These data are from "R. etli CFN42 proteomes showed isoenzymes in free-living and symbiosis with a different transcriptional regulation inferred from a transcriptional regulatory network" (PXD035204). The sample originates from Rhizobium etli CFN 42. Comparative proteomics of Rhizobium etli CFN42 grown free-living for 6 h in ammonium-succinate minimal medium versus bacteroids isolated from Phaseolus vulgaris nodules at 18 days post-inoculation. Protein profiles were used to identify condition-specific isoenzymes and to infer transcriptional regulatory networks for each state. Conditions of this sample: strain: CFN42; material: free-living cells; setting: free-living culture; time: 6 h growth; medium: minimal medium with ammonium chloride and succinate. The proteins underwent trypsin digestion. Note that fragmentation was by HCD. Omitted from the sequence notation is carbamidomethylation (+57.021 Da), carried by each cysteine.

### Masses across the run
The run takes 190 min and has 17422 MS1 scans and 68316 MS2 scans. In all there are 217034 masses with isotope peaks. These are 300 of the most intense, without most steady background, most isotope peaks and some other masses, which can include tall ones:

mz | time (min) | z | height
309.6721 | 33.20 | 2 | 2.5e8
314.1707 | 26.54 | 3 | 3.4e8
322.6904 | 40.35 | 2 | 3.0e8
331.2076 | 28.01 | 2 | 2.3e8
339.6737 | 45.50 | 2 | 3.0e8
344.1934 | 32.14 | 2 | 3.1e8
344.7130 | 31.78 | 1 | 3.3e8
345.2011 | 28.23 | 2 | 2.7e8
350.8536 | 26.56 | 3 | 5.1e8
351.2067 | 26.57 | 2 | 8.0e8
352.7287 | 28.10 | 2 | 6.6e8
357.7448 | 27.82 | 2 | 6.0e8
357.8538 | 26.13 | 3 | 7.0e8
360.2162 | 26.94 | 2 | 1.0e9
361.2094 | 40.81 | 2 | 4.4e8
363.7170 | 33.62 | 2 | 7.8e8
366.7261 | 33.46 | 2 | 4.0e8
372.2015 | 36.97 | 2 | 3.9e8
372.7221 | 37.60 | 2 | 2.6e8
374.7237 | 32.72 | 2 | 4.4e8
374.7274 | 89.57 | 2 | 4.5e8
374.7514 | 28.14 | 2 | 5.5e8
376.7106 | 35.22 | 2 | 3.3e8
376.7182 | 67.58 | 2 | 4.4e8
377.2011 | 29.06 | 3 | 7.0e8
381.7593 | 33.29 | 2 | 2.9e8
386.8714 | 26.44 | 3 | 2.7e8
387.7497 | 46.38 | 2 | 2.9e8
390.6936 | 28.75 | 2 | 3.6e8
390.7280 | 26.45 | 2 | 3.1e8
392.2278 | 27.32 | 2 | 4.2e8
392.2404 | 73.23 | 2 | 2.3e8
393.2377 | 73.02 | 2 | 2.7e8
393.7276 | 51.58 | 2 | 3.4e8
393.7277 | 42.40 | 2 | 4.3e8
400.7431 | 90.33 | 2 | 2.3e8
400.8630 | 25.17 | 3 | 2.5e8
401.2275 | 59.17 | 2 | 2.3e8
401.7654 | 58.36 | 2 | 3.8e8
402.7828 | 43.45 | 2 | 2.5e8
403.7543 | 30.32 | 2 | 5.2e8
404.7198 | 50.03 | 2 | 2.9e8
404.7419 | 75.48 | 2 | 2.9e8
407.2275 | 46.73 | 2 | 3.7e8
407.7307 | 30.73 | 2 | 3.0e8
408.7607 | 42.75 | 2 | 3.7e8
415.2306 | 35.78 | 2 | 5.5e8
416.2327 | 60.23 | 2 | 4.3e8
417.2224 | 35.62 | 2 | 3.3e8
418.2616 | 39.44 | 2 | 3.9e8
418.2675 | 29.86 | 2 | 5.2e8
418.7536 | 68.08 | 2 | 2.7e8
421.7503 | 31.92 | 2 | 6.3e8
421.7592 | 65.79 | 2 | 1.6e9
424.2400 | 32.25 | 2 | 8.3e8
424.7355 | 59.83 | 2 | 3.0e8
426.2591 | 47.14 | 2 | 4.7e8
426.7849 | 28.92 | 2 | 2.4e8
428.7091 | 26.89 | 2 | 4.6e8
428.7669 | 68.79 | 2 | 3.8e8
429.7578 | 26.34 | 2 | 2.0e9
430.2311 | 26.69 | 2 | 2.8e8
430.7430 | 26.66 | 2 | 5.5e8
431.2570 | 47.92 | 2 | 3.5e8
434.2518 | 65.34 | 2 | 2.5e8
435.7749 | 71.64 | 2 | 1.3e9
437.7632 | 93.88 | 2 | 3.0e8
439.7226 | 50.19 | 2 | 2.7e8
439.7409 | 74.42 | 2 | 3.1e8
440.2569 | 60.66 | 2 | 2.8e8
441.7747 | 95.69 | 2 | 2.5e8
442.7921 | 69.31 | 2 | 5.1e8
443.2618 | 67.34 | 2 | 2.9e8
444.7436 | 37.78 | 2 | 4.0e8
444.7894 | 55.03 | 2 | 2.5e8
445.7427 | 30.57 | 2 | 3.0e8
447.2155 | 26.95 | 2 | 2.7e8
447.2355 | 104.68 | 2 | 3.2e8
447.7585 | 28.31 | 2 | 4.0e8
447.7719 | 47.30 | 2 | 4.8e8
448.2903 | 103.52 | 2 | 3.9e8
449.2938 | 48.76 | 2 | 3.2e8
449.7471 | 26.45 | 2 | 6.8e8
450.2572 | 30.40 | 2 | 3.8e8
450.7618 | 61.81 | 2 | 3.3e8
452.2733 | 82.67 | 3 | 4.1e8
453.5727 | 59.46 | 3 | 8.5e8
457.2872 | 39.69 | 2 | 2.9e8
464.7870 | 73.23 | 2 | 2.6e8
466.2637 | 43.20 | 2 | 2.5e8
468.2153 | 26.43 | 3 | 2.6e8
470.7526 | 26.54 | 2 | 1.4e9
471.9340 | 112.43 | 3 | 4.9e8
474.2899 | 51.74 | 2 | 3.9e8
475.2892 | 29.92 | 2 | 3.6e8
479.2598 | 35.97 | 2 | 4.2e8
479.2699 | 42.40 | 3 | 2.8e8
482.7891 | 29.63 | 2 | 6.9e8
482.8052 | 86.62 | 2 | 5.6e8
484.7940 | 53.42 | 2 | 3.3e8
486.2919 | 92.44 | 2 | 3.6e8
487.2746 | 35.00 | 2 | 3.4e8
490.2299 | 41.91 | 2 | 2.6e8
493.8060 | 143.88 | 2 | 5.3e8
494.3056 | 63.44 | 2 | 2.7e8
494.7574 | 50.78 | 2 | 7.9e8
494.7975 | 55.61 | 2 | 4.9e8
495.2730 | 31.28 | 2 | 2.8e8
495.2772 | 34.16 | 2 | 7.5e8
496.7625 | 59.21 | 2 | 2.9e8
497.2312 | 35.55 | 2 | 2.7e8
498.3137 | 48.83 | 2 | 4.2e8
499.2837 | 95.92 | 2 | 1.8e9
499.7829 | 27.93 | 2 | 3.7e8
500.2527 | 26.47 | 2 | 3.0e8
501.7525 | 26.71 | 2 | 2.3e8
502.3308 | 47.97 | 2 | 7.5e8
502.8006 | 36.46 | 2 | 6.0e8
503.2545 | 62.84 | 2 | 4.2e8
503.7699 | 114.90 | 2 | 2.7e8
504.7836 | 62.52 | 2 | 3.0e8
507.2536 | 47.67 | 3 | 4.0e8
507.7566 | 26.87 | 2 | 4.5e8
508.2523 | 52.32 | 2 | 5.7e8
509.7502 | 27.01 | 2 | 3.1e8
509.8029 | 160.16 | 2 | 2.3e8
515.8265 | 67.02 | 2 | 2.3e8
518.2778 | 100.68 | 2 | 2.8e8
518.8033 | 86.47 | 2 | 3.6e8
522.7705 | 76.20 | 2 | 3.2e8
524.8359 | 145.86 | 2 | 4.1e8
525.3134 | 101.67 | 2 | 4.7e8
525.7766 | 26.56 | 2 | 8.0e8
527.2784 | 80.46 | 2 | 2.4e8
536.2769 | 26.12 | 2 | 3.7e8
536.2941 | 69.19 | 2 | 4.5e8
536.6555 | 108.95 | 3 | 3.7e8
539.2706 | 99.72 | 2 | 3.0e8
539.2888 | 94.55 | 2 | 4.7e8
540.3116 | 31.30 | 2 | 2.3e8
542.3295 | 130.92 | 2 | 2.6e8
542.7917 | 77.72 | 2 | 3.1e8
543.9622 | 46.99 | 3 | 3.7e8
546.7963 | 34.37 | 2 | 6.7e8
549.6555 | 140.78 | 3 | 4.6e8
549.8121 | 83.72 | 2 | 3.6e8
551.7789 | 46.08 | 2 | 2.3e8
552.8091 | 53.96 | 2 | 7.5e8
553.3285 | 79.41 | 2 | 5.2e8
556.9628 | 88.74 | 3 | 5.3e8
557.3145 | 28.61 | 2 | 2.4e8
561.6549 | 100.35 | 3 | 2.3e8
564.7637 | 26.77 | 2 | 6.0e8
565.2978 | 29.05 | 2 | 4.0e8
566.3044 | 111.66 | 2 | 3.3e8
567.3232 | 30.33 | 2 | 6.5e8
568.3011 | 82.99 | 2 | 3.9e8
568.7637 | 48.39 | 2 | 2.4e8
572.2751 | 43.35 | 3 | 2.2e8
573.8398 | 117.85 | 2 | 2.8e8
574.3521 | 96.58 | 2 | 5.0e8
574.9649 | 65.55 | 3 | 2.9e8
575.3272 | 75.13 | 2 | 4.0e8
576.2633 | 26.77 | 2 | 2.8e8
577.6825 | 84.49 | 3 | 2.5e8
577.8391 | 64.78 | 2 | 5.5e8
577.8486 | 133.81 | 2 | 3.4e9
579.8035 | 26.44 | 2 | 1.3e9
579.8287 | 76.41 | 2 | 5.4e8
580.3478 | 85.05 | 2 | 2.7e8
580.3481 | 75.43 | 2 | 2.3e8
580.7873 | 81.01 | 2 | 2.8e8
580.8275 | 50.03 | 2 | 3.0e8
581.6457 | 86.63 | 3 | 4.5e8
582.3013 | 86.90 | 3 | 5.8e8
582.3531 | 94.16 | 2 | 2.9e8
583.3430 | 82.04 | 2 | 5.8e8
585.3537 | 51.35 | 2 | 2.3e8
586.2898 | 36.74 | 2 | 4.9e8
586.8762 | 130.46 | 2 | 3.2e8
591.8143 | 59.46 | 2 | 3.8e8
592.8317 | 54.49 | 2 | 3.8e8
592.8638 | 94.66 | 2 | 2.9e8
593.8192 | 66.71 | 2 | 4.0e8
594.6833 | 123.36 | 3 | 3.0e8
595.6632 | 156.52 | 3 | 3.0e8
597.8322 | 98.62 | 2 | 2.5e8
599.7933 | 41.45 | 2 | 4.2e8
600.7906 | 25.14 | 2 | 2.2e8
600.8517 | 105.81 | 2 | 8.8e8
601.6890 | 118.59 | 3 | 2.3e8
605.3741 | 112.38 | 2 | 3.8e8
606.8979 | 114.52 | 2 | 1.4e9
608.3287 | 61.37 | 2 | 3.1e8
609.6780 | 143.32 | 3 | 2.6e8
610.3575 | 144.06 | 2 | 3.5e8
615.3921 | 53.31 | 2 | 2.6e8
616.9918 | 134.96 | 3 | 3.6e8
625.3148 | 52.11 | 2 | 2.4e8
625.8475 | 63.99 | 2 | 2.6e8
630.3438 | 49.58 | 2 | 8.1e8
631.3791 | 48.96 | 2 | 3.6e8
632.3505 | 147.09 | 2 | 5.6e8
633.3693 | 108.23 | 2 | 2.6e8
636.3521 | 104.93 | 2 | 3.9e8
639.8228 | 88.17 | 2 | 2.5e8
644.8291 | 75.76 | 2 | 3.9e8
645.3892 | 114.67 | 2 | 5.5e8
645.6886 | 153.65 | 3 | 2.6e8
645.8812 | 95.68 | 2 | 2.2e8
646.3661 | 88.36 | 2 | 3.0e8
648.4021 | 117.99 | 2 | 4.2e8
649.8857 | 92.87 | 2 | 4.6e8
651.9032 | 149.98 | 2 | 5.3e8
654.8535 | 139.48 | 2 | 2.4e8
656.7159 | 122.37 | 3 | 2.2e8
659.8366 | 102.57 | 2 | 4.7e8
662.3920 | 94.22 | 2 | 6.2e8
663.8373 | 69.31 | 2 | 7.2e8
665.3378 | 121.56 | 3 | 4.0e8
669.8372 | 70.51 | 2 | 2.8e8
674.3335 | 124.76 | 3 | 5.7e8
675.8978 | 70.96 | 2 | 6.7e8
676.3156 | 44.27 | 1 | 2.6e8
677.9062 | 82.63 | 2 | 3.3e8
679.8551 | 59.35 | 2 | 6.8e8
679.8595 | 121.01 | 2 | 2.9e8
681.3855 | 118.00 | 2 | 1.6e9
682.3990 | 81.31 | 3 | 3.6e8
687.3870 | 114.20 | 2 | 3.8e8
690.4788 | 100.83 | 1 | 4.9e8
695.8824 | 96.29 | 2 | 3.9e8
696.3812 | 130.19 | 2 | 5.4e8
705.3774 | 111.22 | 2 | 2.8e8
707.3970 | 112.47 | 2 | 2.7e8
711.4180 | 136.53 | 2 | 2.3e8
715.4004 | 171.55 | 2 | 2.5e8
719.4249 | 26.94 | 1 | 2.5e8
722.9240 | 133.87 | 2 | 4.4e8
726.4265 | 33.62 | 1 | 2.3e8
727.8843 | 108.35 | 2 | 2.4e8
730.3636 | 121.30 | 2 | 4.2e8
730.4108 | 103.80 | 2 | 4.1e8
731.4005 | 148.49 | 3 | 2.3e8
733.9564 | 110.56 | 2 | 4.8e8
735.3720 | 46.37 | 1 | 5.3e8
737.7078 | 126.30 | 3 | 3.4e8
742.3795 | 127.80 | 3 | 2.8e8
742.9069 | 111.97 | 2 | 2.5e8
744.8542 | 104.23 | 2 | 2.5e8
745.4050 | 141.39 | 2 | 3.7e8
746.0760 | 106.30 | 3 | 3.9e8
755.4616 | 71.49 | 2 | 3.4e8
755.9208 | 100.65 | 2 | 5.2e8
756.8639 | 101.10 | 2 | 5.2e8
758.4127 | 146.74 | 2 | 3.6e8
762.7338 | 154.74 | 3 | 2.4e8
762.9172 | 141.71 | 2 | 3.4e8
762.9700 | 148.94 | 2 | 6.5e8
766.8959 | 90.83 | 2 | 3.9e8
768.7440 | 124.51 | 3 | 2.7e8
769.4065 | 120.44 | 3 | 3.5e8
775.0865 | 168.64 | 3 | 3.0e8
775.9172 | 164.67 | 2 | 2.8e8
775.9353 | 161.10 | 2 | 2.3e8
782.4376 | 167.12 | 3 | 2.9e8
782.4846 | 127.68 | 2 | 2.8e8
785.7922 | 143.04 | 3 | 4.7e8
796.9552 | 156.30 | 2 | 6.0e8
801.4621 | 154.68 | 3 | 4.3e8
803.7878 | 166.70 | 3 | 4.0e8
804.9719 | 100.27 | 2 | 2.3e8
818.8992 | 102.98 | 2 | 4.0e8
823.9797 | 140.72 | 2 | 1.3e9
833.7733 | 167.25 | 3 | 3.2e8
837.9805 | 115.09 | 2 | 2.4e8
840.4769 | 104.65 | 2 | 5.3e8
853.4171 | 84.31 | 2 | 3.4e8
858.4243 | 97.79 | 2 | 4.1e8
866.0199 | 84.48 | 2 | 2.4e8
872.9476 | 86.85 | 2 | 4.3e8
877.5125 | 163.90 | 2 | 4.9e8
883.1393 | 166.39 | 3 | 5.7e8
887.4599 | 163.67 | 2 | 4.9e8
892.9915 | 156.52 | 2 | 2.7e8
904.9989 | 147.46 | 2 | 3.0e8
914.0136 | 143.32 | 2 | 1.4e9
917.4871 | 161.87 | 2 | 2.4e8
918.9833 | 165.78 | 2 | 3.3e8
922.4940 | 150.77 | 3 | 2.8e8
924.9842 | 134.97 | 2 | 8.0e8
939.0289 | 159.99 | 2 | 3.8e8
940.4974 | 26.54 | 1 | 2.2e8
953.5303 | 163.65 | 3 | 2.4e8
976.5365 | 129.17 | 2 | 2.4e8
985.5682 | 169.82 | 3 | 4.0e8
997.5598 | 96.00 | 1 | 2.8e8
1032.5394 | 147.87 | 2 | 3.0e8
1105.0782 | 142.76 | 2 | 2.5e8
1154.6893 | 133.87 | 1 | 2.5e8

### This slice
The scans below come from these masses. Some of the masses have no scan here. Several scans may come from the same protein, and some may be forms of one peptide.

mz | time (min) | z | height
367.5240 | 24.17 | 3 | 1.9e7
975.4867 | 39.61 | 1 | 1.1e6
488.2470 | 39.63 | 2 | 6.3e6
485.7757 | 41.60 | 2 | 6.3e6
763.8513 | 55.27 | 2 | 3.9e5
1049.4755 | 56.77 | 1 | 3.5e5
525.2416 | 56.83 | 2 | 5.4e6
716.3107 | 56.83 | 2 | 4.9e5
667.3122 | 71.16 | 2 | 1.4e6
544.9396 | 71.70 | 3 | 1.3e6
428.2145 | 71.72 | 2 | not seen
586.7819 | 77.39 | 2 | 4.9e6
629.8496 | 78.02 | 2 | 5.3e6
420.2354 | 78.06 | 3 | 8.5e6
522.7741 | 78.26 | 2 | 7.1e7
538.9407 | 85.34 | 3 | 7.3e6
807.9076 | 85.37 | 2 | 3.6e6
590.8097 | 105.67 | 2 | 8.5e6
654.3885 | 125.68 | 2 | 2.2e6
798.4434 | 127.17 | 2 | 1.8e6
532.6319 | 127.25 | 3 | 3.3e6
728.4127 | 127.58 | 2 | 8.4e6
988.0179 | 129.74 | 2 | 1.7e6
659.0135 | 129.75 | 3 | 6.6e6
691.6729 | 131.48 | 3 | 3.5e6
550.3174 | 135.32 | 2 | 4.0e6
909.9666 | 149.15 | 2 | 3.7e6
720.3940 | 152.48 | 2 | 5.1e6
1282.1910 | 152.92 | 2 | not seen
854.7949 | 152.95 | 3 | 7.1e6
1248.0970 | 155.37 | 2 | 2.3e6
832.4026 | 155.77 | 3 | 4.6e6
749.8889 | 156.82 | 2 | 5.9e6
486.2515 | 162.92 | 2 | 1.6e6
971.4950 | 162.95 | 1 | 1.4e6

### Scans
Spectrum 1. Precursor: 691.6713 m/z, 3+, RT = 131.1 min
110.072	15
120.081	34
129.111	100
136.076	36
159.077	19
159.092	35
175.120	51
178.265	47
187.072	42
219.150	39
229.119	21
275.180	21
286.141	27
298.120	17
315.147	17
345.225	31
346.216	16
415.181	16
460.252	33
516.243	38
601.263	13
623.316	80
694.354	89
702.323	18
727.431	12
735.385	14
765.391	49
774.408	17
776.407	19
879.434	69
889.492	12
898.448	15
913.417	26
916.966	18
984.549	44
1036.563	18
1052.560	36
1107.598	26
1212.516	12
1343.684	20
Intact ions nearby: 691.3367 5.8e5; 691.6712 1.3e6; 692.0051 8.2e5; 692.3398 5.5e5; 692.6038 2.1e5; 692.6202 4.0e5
Peak annotations: 175.120 [y1 +R] | 516.243 [y4 +PED] | 702.323 [y5 +W] | 727.431 [b6] | 120.081 [F immonium] | 159.092 [W immonium]
Suggested sequence: FRPNIVIDTDEAWPEDR (0.70)
From: Hypothetical conserved protein (RHE_CH01396, Q2KAD7), if the peptide is right

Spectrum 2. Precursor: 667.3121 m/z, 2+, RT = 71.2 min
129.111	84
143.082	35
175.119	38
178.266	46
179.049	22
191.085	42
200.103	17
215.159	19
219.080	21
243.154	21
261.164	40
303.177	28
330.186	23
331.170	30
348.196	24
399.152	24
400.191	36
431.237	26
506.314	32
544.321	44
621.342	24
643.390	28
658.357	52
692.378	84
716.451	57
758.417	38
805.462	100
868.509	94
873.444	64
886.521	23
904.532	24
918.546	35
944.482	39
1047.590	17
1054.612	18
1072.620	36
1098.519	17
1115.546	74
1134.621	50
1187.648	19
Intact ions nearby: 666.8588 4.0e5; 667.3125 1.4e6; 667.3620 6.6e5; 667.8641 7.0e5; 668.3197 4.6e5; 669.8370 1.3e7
Peak annotations: 175.119 [y1 +R] | 303.177 [y2 +Q] | 431.237 [y3 +Q] | 544.321 [y4 +L] | 643.390 [y5 +V] | 758.417 [y6 +D] | 873.444 [y7 +D] | 944.482 [y8 +A] | 1115.546 [y10 +GN] | 219.080 [b2 +SM] | 1098.519 [y10-NH3] | 191.085 [a2]
Suggested sequence: SMGNADDVLQQR (0.99)
From: Conjugal transfer protein J (trbJ, Q2K2Q6)

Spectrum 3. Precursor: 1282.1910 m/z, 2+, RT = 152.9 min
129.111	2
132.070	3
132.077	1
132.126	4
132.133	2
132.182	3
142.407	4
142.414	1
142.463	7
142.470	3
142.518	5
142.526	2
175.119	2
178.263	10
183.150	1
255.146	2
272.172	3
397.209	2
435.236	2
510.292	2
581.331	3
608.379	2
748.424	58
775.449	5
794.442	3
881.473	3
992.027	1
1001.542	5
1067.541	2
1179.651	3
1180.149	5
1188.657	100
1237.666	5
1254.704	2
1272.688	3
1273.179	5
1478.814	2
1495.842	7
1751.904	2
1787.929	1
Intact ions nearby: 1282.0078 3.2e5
Peak annotations: 175.119 [y1 +R] | 272.172 [y2 +P] | 435.236 [y3 +Y] | 775.449 [y6 +LQV] | 1001.542 [y8 +PE] | 1254.704 [y10 +PR] | 1495.842 [y13 +GAL] | 748.424 [y13 2+] | 1188.657 [y22 2+] | 397.209 [b4] | 510.292 [b5 +L] | 581.331 [b6 +A] | 794.442 [b8 +NV] | 881.473 [b9 +S] | 1067.541 [b11 +AD] | 1787.929 [b18] | 255.146 [y2-NH3] | 1237.666 [y10-NH3] | 1478.814 [y13-NH3] | 1751.904 [y16-NH3] | 1179.651 [y22-H2O 2+] | 1180.149 [y22-NH3 2+] | 1272.688 [parent-H2O 2+] | 1273.179 [parent-NH3 2+] | 608.379 [internal PLLANV]
Suggested sequence: ADPLLANVSADGALPRPELQVYPR with an M+1 precursor (0.99)
From: Probable acriflavin resistance protein (Transporter protein) (RHE_CH03299, Q2K523)

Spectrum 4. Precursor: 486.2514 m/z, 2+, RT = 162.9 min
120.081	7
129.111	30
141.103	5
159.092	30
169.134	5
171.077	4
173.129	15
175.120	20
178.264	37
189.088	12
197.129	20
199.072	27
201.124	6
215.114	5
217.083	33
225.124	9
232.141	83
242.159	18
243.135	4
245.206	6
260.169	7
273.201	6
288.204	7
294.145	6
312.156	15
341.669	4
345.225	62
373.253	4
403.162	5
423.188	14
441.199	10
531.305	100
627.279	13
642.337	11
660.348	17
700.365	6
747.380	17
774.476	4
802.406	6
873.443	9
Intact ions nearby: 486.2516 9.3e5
Peak annotations: 175.120 [y1 +R] | 232.141 [y2 +G] | 345.225 [y3 +L] | 531.305 [y4 +W] | 660.348 [y5 +E] | 747.380 [y6 +S] | 225.124 [b2 +(pyro)-QL] | 312.156 [b3 +S] | 441.199 [b4 +E] | 627.279 [b5 +W] | 215.114 [y2-NH3] | 642.337 [y5-H2O] | 294.145 [b3-H2O] | 423.188 [b4-H2O] | 197.129 [a2] | 173.129 [internal LS-CO] | 189.088 [internal SE-CO] | 199.072 [internal SE-H2O] | 201.124 [internal LS] | 217.083 [internal SE] | 403.162 [internal SEW] | 159.092 [W immonium]
Suggested sequence: (pyro)-QLSEWLGR (0.99)
From: Hypothetical conserved protein (RHE_CH01396, Q2KAD7)

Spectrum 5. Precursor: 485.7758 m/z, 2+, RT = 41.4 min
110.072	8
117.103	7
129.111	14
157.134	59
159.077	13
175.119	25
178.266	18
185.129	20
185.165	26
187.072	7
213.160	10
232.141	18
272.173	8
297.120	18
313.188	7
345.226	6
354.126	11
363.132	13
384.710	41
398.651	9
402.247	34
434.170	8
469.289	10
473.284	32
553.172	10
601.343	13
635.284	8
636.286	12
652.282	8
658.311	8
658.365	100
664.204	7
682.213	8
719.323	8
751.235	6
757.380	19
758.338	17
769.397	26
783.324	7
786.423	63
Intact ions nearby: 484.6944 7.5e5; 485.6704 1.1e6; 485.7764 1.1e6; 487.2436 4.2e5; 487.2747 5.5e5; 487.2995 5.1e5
Peak annotations: 175.119 [y1 +R] | 232.141 [y2 +G] | 345.226 [y3 +I] | 402.247 [y4 +G] | 473.284 [y5 +A] | 601.343 [y6 +Q] | 658.365 [y7 +G] | 786.423 [y8 +Q] | 185.129 [b2 +AL] | 313.188 [b3 +Q] | 769.397 [y8-NH3] | 157.134 [a2]
Suggested sequence: ALQGQAGIGR (0.99)
From: Probable acriflavin resistance protein (Transporter protein) (RHE_CH03299, Q2K523)

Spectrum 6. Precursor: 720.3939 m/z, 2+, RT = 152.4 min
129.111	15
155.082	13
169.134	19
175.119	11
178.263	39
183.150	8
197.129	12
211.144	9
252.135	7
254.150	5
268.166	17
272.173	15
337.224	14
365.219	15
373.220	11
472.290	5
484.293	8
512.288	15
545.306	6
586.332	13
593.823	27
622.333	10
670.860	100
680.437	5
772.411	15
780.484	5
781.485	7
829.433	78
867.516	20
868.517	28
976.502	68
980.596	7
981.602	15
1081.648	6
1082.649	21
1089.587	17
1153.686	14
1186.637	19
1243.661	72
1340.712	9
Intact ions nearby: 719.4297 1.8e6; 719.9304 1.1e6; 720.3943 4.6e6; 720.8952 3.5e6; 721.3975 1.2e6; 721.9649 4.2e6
Peak annotations: 175.119 [y1 +R] | 272.173 [y2 +P] | 373.220 [y3 +T] | 472.290 [y4 +V] | 586.332 [y5 +N] | 772.411 [y6 +W] | 829.433 [y7 +G] | 976.502 [y8 +F] | 1089.587 [y9 +L] | 1186.637 [y10 +P] | 593.823 [y10 2+] | 1243.661 [y11 +G] | 622.333 [y11 2+] | 1340.712 [y12 +P] | 670.860 [y12 2+] | 197.129 [b2 +VP] | 254.150 [b3 +G] | 169.134 [a2] | 155.082 [internal PG] | 183.150 [internal PL-CO] | 211.144 [internal PL] | 252.135 [internal PGP] | 268.166 [internal GPL] | 365.219 [internal PGPL] | 512.288 [internal PGPLF]
Suggested sequence: VPGPLFGWNVTPR (0.99)
From: Hypothetical conserved protein (RHE_CH01396, Q2KAD7)

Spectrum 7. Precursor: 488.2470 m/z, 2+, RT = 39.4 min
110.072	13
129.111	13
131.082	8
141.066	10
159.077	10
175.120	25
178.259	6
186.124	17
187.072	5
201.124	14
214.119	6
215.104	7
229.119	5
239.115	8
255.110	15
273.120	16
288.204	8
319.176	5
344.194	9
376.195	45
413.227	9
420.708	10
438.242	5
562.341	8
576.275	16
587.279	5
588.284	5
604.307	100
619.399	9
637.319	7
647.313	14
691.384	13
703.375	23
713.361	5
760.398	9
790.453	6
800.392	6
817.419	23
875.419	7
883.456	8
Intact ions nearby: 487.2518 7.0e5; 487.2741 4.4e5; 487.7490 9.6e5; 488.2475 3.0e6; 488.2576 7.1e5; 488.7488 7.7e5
Peak annotations: 175.120 [y1 +R] | 319.176 [y3 +SG] | 376.195 [y4 +G] | 604.307 [y6 +DL] | 703.375 [y7 +V] | 817.419 [y8 +N] | 159.077 [b2 +GT] | 273.120 [b3 +N] | 587.279 [y6-NH3] | 800.392 [y8-NH3] | 141.066 [b2-H2O] | 255.110 [b3-H2O] | 131.082 [a2] | 186.124 [internal NV-CO] | 201.124 [internal DL-CO] | 214.119 [internal NV] | 229.119 [internal DL]
Suggested sequence: GTNVDLGSGR (0.99)
From: Probable acriflavin resistance protein (Transporter protein) (RHE_CH03299, Q2K523)
Likely interfering peptide: VDLASGEQR (2+, m/z 487.75): 215.104 [b2] | 576.275 [y5] | 647.313 [y6] | 760.398 [y7] | 875.419 [y8]

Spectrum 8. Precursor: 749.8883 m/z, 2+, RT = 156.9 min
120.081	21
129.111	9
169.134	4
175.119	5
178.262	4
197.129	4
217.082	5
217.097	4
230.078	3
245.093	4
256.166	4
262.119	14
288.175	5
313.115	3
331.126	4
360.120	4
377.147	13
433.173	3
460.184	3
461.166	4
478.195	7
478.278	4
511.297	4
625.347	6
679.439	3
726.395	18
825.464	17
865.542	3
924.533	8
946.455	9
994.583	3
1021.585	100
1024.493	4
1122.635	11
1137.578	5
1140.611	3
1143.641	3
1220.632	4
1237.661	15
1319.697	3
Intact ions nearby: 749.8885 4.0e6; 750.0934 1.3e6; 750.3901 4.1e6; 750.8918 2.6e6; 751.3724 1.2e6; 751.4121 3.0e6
Peak annotations: 175.119 [y1 +R] | 478.278 [y4 +GVF] | 625.347 [y5 +F] | 726.395 [y6 +T] | 825.464 [y7 +V] | 924.533 [y8 +V] | 1021.585 [y9 +P] | 511.297 [y9 2+] | 1122.635 [y10 +T] | 1237.661 [y11 +D] | 262.119 [b2 +FN] | 377.147 [b3 +D] | 478.195 [b4 +T] | 1220.632 [y11-NH3] | 245.093 [b2-NH3] | 360.120 [b3-NH3] | 460.184 [b4-H2O] | 461.166 [b4-NH3] | 169.134 [internal PV-CO] | 197.129 [internal PV] | 217.082 [internal DT] | 230.078 [internal ND] | 313.115 [internal NDT-H2O] | 331.126 [internal NDT] | 120.081 [F immonium]
Suggested sequence: FNDTPVVTFGVFR (0.99)
From: Probable acriflavin resistance protein (Transporter protein) (RHE_CH03299, Q2K523)

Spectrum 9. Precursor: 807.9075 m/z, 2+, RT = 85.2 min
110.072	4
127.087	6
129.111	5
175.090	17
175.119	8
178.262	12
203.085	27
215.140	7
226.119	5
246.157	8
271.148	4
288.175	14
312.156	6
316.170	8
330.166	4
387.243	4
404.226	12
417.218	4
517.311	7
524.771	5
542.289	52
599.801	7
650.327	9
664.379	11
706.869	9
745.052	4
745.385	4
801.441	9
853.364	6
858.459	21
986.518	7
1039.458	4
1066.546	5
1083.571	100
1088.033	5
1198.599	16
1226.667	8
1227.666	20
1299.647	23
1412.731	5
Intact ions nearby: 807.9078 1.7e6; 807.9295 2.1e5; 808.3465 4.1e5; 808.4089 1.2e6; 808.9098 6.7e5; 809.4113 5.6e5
Peak annotations: 175.119 [y1 +R] | 404.226 [y3 +TQ] | 517.311 [y4 +I] | 664.379 [y5 +F] | 801.441 [y6 +H] | 858.459 [y7 +G] | 986.518 [y8 +Q] | 1083.571 [y9 +P] | 542.289 [y9 2+] | 1198.599 [y10 +D] | 599.801 [y10 2+] | 1299.647 [y11 +T] | 650.327 [y11 2+] | 1412.731 [y12 +I] | 706.869 [y12 2+] | 203.085 [b2 +AM] | 316.170 [b3 +I] | 417.218 [b4 +T] | 1066.546 [y9-NH3] | 175.090 [a2] | 288.175 [a3] | 215.140 [internal IT] | 226.119 [internal PQ] | 312.156 [internal ITD-H2O] | 330.166 [internal ITD] | 110.072 [H immonium]
Suggested sequence: AMITDPQGHFITQR (0.99)
From: Hypothetical conserved protein (RHE_CH01396, Q2KAD7)

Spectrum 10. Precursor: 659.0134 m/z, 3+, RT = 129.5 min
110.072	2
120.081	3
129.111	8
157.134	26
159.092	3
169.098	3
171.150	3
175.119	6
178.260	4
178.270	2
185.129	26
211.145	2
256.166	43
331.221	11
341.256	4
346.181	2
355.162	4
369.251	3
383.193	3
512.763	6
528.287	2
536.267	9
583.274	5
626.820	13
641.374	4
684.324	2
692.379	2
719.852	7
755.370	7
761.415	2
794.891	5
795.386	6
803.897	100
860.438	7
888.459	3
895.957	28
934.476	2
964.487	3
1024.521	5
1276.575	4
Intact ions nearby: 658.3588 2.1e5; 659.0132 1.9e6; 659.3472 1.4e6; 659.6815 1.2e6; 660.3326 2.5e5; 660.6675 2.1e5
Peak annotations: 175.119 [y1 +R] | 331.221 [y2 +R] | 1024.521 [y9] | 512.763 [y9 2+] | 626.820 [y11 2+ +ID] | 719.852 [y13 2+ +AD] | 755.370 [y14 2+ +A] | 803.897 [y15 2+ +P] | 860.438 [y16 2+ +L] | 895.957 [y17 2+ +A] | 185.129 [b2 +AI] | 256.166 [b3 +A] | 369.251 [b4 +L] | 794.891 [y15-H2O 2+] | 795.386 [y15-NH3 2+] | 157.134 [a2] | 341.256 [a4] | 169.098 [internal PA] | 211.145 [internal LP] | 355.162 [internal PAAD] | 583.274 [internal PAADID]
Suggested sequence: AIALPAADIDTYGLSGDRR (0.99)
From: Hypothetical conserved protein (RHE_CH01396, Q2KAD7)

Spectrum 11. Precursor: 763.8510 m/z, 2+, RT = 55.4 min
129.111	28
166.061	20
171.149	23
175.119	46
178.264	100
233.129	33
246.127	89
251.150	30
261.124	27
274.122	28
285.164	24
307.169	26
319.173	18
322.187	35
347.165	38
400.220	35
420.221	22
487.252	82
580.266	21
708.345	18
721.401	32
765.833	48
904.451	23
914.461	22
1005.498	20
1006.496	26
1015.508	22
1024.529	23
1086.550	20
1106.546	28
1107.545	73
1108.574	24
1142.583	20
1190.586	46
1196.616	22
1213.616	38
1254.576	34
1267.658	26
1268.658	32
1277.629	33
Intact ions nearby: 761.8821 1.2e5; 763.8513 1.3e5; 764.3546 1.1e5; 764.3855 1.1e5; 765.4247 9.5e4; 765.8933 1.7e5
Peak annotations: 175.119 [y1 +R] | 319.173 [y3 +GS] | 420.221 [y4 +T] | 904.451 [y8] | 1005.498 [y9 +T] | 1106.546 [y10 +T] | 274.122 [b2 +CI] | 246.127 [a2] | 400.220 [internal QLTG]
Suggested sequence: CIM(ox)TTQDQLTGSR (0.99)
From: Hypothetical conserved protein (RHE_CH01396, Q2KAD7)

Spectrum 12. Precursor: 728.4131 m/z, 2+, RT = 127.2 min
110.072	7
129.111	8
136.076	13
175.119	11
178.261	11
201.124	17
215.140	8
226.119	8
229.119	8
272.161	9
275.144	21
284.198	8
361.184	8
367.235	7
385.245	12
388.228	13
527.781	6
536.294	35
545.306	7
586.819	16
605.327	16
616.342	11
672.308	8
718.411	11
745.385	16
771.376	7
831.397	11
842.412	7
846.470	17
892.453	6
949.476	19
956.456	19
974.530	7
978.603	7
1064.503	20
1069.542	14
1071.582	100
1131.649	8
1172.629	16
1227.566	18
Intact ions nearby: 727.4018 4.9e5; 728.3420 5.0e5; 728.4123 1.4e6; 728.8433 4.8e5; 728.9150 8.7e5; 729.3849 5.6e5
Peak annotations: 175.119 [y1 +R] | 605.327 [y5] | 718.411 [y6 +I] | 846.470 [y7 +Q] | 974.530 [y8 +Q] | 1071.582 [y9 +P] | 536.294 [y9 2+] | 1172.629 [y10 +T] | 586.819 [y10 2+] | 284.198 [b3 +LGI] | 385.245 [b4 +T] | 527.781 [y9-NH3 2+] | 367.235 [b4-H2O] | 201.124 [internal IS] | 215.140 [internal IT] | 226.119 [internal PQ] | 272.161 [internal GIT]
Suggested sequence: LGITPQQISETIR (0.99)
From: Probable acriflavin resistance protein (Transporter protein) (RHE_CH03299, Q2K523)

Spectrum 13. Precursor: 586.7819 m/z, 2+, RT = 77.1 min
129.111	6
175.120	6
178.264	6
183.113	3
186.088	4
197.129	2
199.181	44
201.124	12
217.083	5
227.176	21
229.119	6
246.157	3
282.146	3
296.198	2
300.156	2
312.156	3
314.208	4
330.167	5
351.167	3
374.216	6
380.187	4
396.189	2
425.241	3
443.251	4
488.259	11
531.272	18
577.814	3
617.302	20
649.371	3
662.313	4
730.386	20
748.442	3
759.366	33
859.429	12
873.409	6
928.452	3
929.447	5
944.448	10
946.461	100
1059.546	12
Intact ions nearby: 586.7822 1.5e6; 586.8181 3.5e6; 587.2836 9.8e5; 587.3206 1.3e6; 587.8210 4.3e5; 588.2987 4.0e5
Peak annotations: 175.120 [y1 +R] | 531.272 [y5] | 662.313 [y6 +M] | 759.366 [y7 +P] | 380.187 [y7 2+] | 873.409 [y8 +N] | 944.448 [y9 +A] | 229.119 [b2 +EV] | 300.156 [b3 +A] | 282.146 [b3-H2O] | 396.189 [b4-H2O] | 201.124 [a2]
Suggested sequence: EVANPMPAMGR (0.99)
From: Hypothetical conserved protein (RHE_CH01396, Q2KAD7)
Likely interfering peptide: ILSELENGAAR (2+, m/z 586.82): 227.176 [b2] | 246.157 [y2] | 314.208 [b3] | 374.216 [y4] | 443.251 [b4] | 488.259 [y5] | 617.302 [y6] | 730.386 [y7] | 859.429 [y8] | 946.461 [y9] | 1059.546 [y10]

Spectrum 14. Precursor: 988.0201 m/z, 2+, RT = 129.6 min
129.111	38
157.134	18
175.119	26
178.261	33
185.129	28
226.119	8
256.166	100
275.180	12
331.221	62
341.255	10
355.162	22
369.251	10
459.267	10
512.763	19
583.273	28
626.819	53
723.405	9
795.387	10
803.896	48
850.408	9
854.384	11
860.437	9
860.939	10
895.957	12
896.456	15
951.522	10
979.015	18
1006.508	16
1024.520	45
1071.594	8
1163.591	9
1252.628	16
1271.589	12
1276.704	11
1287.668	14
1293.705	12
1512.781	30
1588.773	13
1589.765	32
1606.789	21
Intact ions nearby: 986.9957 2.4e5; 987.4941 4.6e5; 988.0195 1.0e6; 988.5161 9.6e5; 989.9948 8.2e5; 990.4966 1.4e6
Same neutral mass as scan 10, at another charge and at about the same time. Shared peaks include that scan's y1, y2, y9, y9 2+, y11 2+, y15 2+, y16 2+ and y17 2+.
Peak annotations: 175.119 [y1 +R] | 331.221 [y2 +R] | 1024.520 [y9] | 512.763 [y9 2+] | 1252.628 [y11 +ID] | 626.819 [y11 2+] | 1606.789 [y15] | 803.896 [y15 2+] | 860.437 [y16 2+ +L] | 895.957 [y17 2+ +A] | 185.129 [b2 +AI] | 256.166 [b3 +A] | 369.251 [b4 +L] | 723.405 [b8] | 951.522 [b10 +ID] | 1006.508 [y9-H2O] | 1588.773 [y15-H2O] | 1589.765 [y15-NH3] | 795.387 [y15-NH3 2+] | 157.134 [a2] | 341.255 [a4] | 979.015 [parent-H2O 2+] | 355.162 [internal PAAD] | 583.273 [internal PAADID] | 860.939 [y16 2+ isotope] | 896.456 [y17 2+ isotope]
Suggested sequence: AIALPAADIDTYGLSGDRR (0.90)
From: Hypothetical conserved protein (RHE_CH01396, Q2KAD7)

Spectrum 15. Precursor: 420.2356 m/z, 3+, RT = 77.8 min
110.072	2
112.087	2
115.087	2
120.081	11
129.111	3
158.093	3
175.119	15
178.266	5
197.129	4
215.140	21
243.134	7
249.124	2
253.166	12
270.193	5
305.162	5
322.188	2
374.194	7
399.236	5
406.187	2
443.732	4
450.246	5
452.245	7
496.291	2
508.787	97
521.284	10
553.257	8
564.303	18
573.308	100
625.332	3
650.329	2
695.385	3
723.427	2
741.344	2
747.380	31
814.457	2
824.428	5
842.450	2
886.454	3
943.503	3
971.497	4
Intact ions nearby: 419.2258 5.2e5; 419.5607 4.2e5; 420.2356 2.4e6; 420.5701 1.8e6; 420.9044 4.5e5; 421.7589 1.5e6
Peak annotations: 175.119 [y1 +R] | 322.188 [y2 +F] | 450.246 [y4 +GA] | 521.284 [y5 +A] | 650.329 [y6 +E] | 747.380 [y7 +P] | 374.194 [y7 2+] | 452.245 [y8 2+ +R] | 508.787 [y9 2+ +I] | 573.308 [y10 2+ +E] | 243.134 [b2 +IE] | 158.093 [y1-NH3] | 305.162 [y2-NH3] | 886.454 [y8-NH3] | 443.732 [y8-NH3 2+] | 564.303 [y10-H2O 2+] | 215.140 [a2] | 270.193 [internal IR] | 399.236 [internal EIR] | 496.291 [internal EIRP] | 112.087 [R-NH3 immonium] | 120.081 [F immonium]
Suggested sequence: IEIRPEAGAFR (0.99)
From: Hypothetical conserved protein (RHE_CH01396, Q2KAD7)

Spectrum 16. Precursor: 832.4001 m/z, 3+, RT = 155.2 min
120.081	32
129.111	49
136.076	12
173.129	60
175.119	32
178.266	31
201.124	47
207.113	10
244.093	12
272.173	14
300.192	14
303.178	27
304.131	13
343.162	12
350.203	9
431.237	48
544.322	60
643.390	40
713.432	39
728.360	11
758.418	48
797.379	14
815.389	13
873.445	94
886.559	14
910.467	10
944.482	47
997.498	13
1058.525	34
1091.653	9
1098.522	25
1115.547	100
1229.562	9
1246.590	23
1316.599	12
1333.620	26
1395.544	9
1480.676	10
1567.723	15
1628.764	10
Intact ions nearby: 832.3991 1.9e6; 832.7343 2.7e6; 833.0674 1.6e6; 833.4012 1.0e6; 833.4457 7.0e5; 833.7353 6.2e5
Compared with scan 2, the neutral mass is about 1161.57 Da heavier. Recurring here: scan 2's y2, y3, y4, y5, y6, y7, y8 and y10.
Peak annotations: 175.119 [y1 +R] | 303.178 [y2 +Q] | 431.237 [y3 +Q] | 544.322 [y4 +L] | 643.390 [y5 +V] | 758.418 [y6 +D] | 873.445 [y7 +D] | 944.482 [y8 +A] | 1058.525 [y9 +N] | 1115.547 [y10 +G] | 1246.590 [y11 +M] | 1333.620 [y12 +S] | 1480.676 [y13 +F] | 1567.723 [y14 +S] | 201.124 [b2 +SI] | 300.192 [b3 +V] | 728.360 [b7] | 815.389 [b8 +S] | 1229.562 [y11-NH3] | 1316.599 [y12-NH3] | 797.379 [b8-H2O] | 910.467 [b9-H2O] | 997.498 [b10-H2O] | 173.129 [a2] | 244.093 [internal DQ] | 343.162 [internal VDQ] | 120.081 [F immonium]
Suggested sequence: SIVDQGQSISFSMGNADDVLQQR (0.99)
From: Conjugal transfer protein J (trbJ, Q2K2Q6)

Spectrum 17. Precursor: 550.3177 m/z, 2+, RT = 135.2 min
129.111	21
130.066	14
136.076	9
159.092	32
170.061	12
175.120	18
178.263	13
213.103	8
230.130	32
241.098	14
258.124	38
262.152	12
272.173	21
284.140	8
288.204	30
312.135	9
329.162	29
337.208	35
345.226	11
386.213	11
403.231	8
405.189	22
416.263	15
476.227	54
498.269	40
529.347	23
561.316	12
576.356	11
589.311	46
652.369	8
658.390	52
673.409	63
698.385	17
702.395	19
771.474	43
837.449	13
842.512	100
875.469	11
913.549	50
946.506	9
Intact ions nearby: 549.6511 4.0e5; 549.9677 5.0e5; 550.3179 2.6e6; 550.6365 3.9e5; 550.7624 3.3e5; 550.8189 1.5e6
Peak annotations: 175.120 [y1 +R] | 288.204 [y2 +I] | 345.226 [y3 +G] | 416.263 [y4 +A] | 529.347 [y5 +I] | 658.390 [y6 +E] | 771.474 [y7 +I] | 842.512 [y8 +A] | 913.549 [y9 +A] | 258.124 [b2 +WA] | 329.162 [b3 +A] | 230.130 [a2] | 159.092 [W immonium]
Suggested sequence: WAAIEIAGIR (0.99)
From: Hypothetical conserved protein (RHE_CH01396, Q2KAD7)

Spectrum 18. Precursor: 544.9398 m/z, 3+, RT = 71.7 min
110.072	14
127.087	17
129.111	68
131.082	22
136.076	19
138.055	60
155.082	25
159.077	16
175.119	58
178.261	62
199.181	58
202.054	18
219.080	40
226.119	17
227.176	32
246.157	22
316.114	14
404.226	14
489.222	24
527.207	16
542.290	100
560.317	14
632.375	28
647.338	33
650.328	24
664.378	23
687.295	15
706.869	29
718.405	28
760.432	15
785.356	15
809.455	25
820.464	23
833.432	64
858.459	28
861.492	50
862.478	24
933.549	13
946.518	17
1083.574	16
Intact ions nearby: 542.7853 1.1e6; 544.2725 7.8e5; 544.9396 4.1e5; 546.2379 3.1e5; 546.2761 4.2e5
Peak annotations: 175.119 [y1 +R] | 404.226 [y3 +TQ] | 664.378 [y5 +FI] | 858.459 [y7 +GH] | 1083.574 [y9 +PQ] | 542.290 [y9 2+] | 650.328 [y11 2+ +TD] | 706.869 [y12 2+ +I] | 219.080 [b2 +AM(ox)] | 155.082 [b2-CH4SO] | 110.072 [H immonium]
Suggested sequence: AM(ox)ITDPQGHFITQR with an M+2 precursor (0.99)
From: Hypothetical conserved protein (RHE_CH01396, Q2KAD7)

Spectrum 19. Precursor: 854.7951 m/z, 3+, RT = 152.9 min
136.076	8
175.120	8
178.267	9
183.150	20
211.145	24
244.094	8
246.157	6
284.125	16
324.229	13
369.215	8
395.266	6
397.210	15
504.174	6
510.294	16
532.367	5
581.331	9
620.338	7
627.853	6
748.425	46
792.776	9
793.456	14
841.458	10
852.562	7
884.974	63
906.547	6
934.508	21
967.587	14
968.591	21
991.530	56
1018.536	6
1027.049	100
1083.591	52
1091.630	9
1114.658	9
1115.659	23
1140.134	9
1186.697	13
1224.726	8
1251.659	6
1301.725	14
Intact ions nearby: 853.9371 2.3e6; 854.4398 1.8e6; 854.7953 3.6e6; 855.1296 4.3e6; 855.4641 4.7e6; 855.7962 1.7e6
Peak annotations: 175.120 [y1 +R] | 627.853 [y10 2+] | 748.425 [y13 2+ +GAL] | 841.458 [y15 2+ +AD] | 884.974 [y16 2+ +S] | 934.508 [y17 2+ +V] | 991.530 [y18 2+ +N] | 1027.049 [y19 2+ +A] | 1083.591 [y20 2+ +L] | 1140.134 [y21 2+ +L] | 792.776 [y22 3+ +P] | 284.125 [b3 +ADP] | 397.210 [b4 +L] | 510.294 [b5 +L] | 581.331 [b6 +A] | 1018.536 [y19-NH3 2+] | 369.215 [a4] | 183.150 [internal PL-CO] | 211.145 [internal PL] | 244.094 [internal ADG] | 324.229 [internal PLL] | 395.266 [internal PLLA] | 136.076 [Y immonium]
Suggested sequence: ADPLLANVSADGALPRPELQVYPR (0.90)
From: Probable acriflavin resistance protein (Transporter protein) (RHE_CH03299, Q2K523)

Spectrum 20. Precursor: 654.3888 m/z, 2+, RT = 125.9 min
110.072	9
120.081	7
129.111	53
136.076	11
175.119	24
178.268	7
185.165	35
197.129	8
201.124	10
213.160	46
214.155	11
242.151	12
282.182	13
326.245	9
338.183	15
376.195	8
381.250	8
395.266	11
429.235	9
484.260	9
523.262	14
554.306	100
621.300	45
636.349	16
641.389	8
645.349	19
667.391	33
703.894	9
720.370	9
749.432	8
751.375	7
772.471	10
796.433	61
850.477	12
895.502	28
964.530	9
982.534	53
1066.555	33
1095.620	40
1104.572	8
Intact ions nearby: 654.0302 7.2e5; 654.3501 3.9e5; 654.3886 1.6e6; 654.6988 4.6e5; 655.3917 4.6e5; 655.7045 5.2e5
Peak annotations: 175.119 [y1 +R] | 554.306 [y5] | 667.391 [y6 +L] | 796.433 [y7 +E] | 895.502 [y8 +V] | 982.534 [y9 +S] | 1095.620 [y10 +L] | 213.160 [b2 +IV] | 326.245 [b3 +L] | 641.389 [b6 +SVE] | 964.530 [y9-H2O] | 395.266 [b4-H2O] | 185.165 [a2] | 201.124 [internal LS] | 429.235 [internal LSVE]
Suggested sequence: IVLSVELPPNAR (0.99)
From: Probable acriflavin resistance protein (Transporter protein) (RHE_CH03299, Q2K523)

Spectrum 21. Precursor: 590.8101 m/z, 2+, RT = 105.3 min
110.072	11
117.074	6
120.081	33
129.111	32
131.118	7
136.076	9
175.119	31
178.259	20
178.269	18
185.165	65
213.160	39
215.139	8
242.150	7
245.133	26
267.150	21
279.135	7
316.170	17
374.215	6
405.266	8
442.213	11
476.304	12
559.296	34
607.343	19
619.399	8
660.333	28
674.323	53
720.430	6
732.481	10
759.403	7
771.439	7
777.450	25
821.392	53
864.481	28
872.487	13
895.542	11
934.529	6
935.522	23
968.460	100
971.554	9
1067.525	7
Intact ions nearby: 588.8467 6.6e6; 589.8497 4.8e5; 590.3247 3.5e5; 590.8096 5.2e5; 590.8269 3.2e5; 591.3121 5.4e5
Peak annotations: 175.119 [y1 +R] | 374.215 [y3 +AQ] | 559.296 [y5 +GQ] | 674.323 [y6 +D] | 821.392 [y7 +F] | 968.460 [y8 +F] | 1067.525 [y9 +V] | 213.160 [b2 +LV] | 185.165 [a2] | 120.081 [F immonium]
Suggested sequence: LVFFDGQAQR (0.99)
From: Hypothetical conserved protein (RHE_CH01396, Q2KAD7)

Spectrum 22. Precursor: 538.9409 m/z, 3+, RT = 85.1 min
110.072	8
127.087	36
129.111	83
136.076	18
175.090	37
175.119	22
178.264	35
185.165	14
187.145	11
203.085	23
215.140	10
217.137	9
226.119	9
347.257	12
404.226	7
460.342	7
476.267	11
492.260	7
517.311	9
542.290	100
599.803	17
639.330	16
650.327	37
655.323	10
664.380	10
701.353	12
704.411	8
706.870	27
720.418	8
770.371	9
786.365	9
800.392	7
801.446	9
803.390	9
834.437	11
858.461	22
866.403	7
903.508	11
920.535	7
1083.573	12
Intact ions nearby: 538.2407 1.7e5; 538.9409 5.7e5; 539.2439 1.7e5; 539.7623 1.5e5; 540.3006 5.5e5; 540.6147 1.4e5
Same neutral mass as scan 9, at another charge and at about the same time. Shared peaks include scan 9's y5, y6, y7, y9, y9 2+, y10 2+, y11 2+ and y12 2+.
Peak annotations: 175.119 [y1 +R] | 404.226 [y3 +TQ] | 517.311 [y4 +I] | 664.380 [y5 +F] | 801.446 [y6 +H] | 858.461 [y7 +G] | 1083.573 [y9 +PQ] | 542.290 [y9 2+] | 599.803 [y10 2+ +D] | 650.327 [y11 2+ +T] | 706.870 [y12 2+ +I] | 203.085 [b2 +AM] | 175.090 [a2] | 187.145 [internal IT-CO] | 215.140 [internal IT] | 226.119 [internal PQ] | 110.072 [H immonium]
Suggested sequence: AMITDPQGHFITQR (0.99)
From: Hypothetical conserved protein (RHE_CH01396, Q2KAD7)

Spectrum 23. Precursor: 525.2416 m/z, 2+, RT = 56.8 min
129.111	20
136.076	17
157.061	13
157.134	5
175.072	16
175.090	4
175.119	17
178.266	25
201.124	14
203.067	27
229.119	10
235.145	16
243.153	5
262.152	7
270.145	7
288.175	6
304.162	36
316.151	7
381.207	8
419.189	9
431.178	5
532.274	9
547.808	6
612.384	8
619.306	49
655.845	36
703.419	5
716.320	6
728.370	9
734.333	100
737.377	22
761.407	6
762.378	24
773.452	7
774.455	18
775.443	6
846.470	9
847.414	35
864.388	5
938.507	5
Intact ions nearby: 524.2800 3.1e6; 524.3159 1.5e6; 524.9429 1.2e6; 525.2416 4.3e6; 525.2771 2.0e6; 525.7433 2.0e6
Peak annotations: 175.119 [y1 +R] | 304.162 [y2 +E] | 419.189 [y3 +D] | 532.274 [y4 +L] | 619.306 [y5 +S] | 734.333 [y6 +D] | 847.414 [y7 +I] | 203.067 [b2 +SD] | 316.151 [b3 +I] | 431.178 [b4 +D] | 716.320 [y6-H2O] | 175.072 [a2] | 201.124 [internal SL] | 229.119 [internal DI]
Suggested sequence: SDIDSLDER (0.99)
From: Probable acriflavin resistance protein (Transporter protein) (RHE_CH03299, Q2K523)

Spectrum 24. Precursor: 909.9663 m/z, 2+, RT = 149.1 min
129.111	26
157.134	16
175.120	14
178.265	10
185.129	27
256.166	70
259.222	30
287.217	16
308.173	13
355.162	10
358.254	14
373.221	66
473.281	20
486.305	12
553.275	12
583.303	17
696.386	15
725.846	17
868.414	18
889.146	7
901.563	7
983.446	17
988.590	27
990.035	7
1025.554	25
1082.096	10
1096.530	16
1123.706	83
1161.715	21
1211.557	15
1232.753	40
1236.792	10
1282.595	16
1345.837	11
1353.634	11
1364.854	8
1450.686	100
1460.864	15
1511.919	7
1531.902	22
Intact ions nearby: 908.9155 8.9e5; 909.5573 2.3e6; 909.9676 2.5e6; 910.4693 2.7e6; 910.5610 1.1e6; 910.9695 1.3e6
Against scan 10, the neutral mass is about 156.10 Da lighter. Recurring here: that scan's b2, b3 and y1. Moved by the same mass, divided by the ion's charge: scan 10's y9 to 868.414 (y8 here), y15 2+ to 725.846 (y14 2+ here).
Peak annotations: 175.120 [y1 +R] | 868.414 [y8] | 983.446 [y9 +D] | 1096.530 [y10 +I] | 1211.557 [y11 +D] | 1282.595 [y12 +A] | 1353.634 [y13 +A] | 1450.686 [y14 +P] | 725.846 [y14 2+] | 185.129 [b2 +AI] | 256.166 [b3 +A] | 157.134 [a2] | 355.162 [internal PAAD]
Suggested sequence: AIALPAADIDTYGLSGDR (0.99)
From: Hypothetical conserved protein (RHE_CH01396, Q2KAD7)

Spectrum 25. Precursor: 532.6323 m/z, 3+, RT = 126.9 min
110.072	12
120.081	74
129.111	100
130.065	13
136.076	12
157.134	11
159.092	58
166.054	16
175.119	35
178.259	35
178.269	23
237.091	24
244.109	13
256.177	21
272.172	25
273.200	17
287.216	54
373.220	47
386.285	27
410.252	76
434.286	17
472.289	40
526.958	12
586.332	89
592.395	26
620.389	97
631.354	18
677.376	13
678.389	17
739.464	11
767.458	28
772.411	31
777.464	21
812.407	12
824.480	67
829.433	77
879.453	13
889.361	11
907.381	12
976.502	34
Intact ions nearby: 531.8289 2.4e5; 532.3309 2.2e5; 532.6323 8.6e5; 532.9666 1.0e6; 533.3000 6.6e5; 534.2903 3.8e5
Compared with scan 6, this peptide measures about 156.10 Da heavier. The peaks in common include that scan's y1, y2, y3, y4, y5, y6, y7 and y8. Shifted by that mass: that scan's b3 to 410.252 (b4 here).
Peak annotations: 175.119 [y1 +R] | 272.172 [y2 +P] | 373.220 [y3 +T] | 472.289 [y4 +V] | 586.332 [y5 +N] | 772.411 [y6 +W] | 829.433 [y7 +G] | 976.502 [y8 +F] | 256.177 [b2 +RV] | 410.252 [b4 +PG] | 620.389 [b6 +PL] | 767.458 [b7 +F] | 824.480 [b8 +G] | 812.407 [y7-NH3] | 120.081 [b2-NH3 2+] | 592.395 [a6] | 739.464 [a7] | 526.958 [parent-NH3 3+] | 244.109 [internal GW] | 159.092 [W immonium]
Suggested sequence: RVPGPLFGWNVTPR (0.99)
From: Hypothetical conserved protein (RHE_CH01396, Q2KAD7)

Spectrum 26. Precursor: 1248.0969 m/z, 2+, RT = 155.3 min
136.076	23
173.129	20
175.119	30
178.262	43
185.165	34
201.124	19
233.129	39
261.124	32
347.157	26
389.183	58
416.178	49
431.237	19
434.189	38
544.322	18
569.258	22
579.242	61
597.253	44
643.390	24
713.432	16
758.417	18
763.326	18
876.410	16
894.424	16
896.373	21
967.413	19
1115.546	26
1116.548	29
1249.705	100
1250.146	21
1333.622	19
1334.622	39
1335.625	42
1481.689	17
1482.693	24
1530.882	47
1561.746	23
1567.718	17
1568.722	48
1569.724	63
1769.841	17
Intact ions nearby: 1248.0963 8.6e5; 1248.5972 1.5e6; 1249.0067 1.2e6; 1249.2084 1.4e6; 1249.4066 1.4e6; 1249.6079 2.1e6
Same neutral mass as scan 16, in a different charge state and at about the same time. The peaks in common include that scan's y1, y3, y4, y5, y6, y10, y12 and y14.
Peak annotations: 175.119 [y1 +R] | 431.237 [y3 +QQ] | 544.322 [y4 +L] | 643.390 [y5 +V] | 758.417 [y6 +D] | 1115.546 [y10] | 1333.622 [y12 +SM] | 1567.718 [y14 +SF] | 201.124 [b2 +SI] | 173.129 [a2] | 1116.548 [y10 isotope]
Suggested sequence: SIVDQGQSISFSMGNADDVLQQR (0.90)
From: Conjugal transfer protein J (trbJ, Q2K2Q6)

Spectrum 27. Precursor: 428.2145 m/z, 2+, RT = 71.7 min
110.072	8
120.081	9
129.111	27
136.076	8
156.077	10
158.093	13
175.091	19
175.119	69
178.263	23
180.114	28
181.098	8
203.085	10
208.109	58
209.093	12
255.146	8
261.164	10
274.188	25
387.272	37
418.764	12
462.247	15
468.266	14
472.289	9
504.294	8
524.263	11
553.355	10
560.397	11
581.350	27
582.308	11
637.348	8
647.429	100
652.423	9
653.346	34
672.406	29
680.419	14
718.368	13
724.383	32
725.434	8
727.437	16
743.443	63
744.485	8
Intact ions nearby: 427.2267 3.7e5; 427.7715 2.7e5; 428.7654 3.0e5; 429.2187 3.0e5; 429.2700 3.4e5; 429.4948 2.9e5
Peak annotations: 175.119 [y1 +R] | 582.308 [y4 +YLM] | 653.346 [y5 +A] | 724.383 [y6 +A] | 203.085 [b2 +MA] | 158.093 [y1-NH3] | 175.091 [a2] | 136.076 [Y immonium]
Suggested sequence: MAAYLMR (0.95)
From: Probable acriflavin resistance protein (Transporter protein) (RHE_CH03299, Q2K523)

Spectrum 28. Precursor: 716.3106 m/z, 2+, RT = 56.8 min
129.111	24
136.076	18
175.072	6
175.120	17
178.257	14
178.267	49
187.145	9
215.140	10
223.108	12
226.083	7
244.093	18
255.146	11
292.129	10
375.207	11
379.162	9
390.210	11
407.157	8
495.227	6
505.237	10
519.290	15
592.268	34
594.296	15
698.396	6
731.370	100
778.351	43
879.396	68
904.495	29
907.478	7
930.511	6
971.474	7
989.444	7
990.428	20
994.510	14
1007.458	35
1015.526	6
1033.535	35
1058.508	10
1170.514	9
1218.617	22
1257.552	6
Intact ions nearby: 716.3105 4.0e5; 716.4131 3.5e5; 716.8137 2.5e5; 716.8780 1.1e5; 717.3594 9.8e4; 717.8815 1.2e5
Peak annotations: 175.120 [y1 +R] | 390.210 [y3 +TN] | 505.237 [y4 +D] | 592.268 [y5 +S] | 778.351 [y6 +W] | 879.396 [y7 +T] | 1007.458 [y8 +Q] | 1170.514 [y9 +Y] | 1257.552 [y10 +S] | 175.072 [b2 +SS] | 989.444 [y8-H2O] | 990.428 [y8-NH3] | 495.227 [y8-H2O 2+] | 244.093 [b3-H2O] | 407.157 [b4-H2O] | 292.129 [internal YQ] | 379.162 [internal SYQ] | 136.076 [Y immonium]
Suggested sequence: SSSYQTWSDTNR (0.99)
From: Conjugal transfer protein J (trbJ, Q2K2Q6)

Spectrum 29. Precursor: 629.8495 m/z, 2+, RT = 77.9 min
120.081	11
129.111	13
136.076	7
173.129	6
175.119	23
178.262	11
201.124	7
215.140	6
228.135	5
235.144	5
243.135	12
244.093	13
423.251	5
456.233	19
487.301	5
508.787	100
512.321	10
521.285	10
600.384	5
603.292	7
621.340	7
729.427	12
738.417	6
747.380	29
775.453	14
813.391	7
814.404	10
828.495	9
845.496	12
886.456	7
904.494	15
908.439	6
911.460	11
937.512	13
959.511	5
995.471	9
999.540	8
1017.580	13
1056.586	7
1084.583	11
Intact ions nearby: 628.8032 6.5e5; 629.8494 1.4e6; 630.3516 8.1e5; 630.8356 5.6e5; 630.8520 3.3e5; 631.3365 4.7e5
The same neutral mass as scan 15, in a different charge state and at about the same time. Recurring here: scan 15's b2, y1, y5, y7 and y9 2+.
Peak annotations: 175.119 [y1 +R] | 521.285 [y5] | 747.380 [y7 +PE] | 508.787 [y9 2+ +IR] | 243.135 [b2 +IE] | 512.321 [b4 +IR] | 738.417 [b6 +PE] | 937.512 [b9 +AGA] | 1084.583 [b10 +F] | 886.456 [y8-NH3] | 999.540 [y9-NH3] | 215.140 [a2] | 1056.586 [a10] | 621.340 [parent-NH3 2+] | 120.081 [F immonium]
Suggested sequence: IEIRPEAGAFR (0.99)
From: Hypothetical conserved protein (RHE_CH01396, Q2KAD7)

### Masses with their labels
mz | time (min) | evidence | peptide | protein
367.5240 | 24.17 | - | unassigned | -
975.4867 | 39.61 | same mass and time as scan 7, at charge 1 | GTNVDLGSGR | Probable acriflavin resistance protein (Transporter protein) (Q2K523)
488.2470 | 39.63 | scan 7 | GTNVDLGSGR | Probable acriflavin resistance protein (Transporter protein) (Q2K523)
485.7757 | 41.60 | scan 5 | ALQGQAGIGR | Probable acriflavin resistance protein (Transporter protein) (Q2K523)
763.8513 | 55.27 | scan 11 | CIM(ox)TTQDQLTGSR | Hypothetical conserved protein (Q2KAD7)
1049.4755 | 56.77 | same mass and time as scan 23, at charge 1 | SDIDSLDER | Probable acriflavin resistance protein (Transporter protein) (Q2K523)
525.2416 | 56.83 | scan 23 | SDIDSLDER | Probable acriflavin resistance protein (Transporter protein) (Q2K523)
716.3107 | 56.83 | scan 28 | SSSYQTWSDTNR | trbJ
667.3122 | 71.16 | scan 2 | SMGNADDVLQQR | trbJ
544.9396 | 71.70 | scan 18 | AM(ox)ITDPQGHFITQR with an M+2 precursor | Hypothetical conserved protein (Q2KAD7)
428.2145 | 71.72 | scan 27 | MAAYLMR | Probable acriflavin resistance protein (Transporter protein) (Q2K523)
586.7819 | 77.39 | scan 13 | EVANPMPAMGR | Hypothetical conserved protein (Q2KAD7)
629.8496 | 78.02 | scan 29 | IEIRPEAGAFR | Hypothetical conserved protein (Q2KAD7)
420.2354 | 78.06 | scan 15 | IEIRPEAGAFR | Hypothetical conserved protein (Q2KAD7)
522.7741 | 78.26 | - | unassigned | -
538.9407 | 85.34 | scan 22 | AMITDPQGHFITQR | Hypothetical conserved protein (Q2KAD7)
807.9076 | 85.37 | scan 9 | AMITDPQGHFITQR | Hypothetical conserved protein (Q2KAD7)
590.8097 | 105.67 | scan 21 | LVFFDGQAQR | Hypothetical conserved protein (Q2KAD7)
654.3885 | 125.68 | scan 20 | IVLSVELPPNAR | Probable acriflavin resistance protein (Transporter protein) (Q2K523)
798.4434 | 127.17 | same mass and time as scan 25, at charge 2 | RVPGPLFGWNVTPR | Hypothetical conserved protein (Q2KAD7)
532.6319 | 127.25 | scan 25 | RVPGPLFGWNVTPR | Hypothetical conserved protein (Q2KAD7)
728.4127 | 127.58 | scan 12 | LGITPQQISETIR | Probable acriflavin resistance protein (Transporter protein) (Q2K523)
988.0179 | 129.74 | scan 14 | AIALPAADIDTYGLSGDRR | Hypothetical conserved protein (Q2KAD7)
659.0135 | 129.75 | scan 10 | AIALPAADIDTYGLSGDRR | Hypothetical conserved protein (Q2KAD7)
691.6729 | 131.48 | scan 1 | FRPNIVIDTDEAWPEDR (uncertain) | Hypothetical conserved protein (Q2KAD7), if the peptide is right
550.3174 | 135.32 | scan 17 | WAAIEIAGIR | Hypothetical conserved protein (Q2KAD7)
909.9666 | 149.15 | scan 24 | AIALPAADIDTYGLSGDR | Hypothetical conserved protein (Q2KAD7)
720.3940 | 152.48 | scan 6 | VPGPLFGWNVTPR | Hypothetical conserved protein (Q2KAD7)
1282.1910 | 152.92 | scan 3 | ADPLLANVSADGALPRPELQVYPR with an M+1 precursor | Probable acriflavin resistance protein (Transporter protein) (Q2K523)
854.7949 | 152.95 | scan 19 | ADPLLANVSADGALPRPELQVYPR | Probable acriflavin resistance protein (Transporter protein) (Q2K523)
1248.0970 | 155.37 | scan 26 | SIVDQGQSISFSMGNADDVLQQR | trbJ
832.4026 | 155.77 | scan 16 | SIVDQGQSISFSMGNADDVLQQR | trbJ
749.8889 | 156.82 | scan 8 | FNDTPVVTFGVFR | Probable acriflavin resistance protein (Transporter protein) (Q2K523)
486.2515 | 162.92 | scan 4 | (pyro)-QLSEWLGR | Hypothetical conserved protein (Q2KAD7)
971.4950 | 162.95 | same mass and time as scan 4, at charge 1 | (pyro)-QLSEWLGR | Hypothetical conserved protein (Q2KAD7)

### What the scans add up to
- Scans 2, 16, 26 and 28: 3 peptides of Conjugal transfer protein J (trbJ, Q2K2Q6). These scans cover residues 108-130 and 148-159 of its 267 residues.
- Scans 3, 5, 7, 8, 12, 19, 20, 23 and 27: 8 peptides of Probable acriflavin resistance protein (Transporter protein) (RHE_CH03299, Q2K523). These scans cover residues 164-173, 209-218, 274-286, 483-489, 556-567, 707-730, 737-749 and 1070-1078 of its 1106 residues.
- Scans 4, 6, 9, 10, 11, 13, 14, 15, 17, 18, 21, 22, 24, 25 and 29: 11 peptides of Hypothetical conserved protein (RHE_CH01396, Q2KAD7). These scans cover residues 16-48, 56-66, 107-114, 118-127, 193-202, 212-235 and 243-256 of its 285 residues. Scan 1 may belong here too.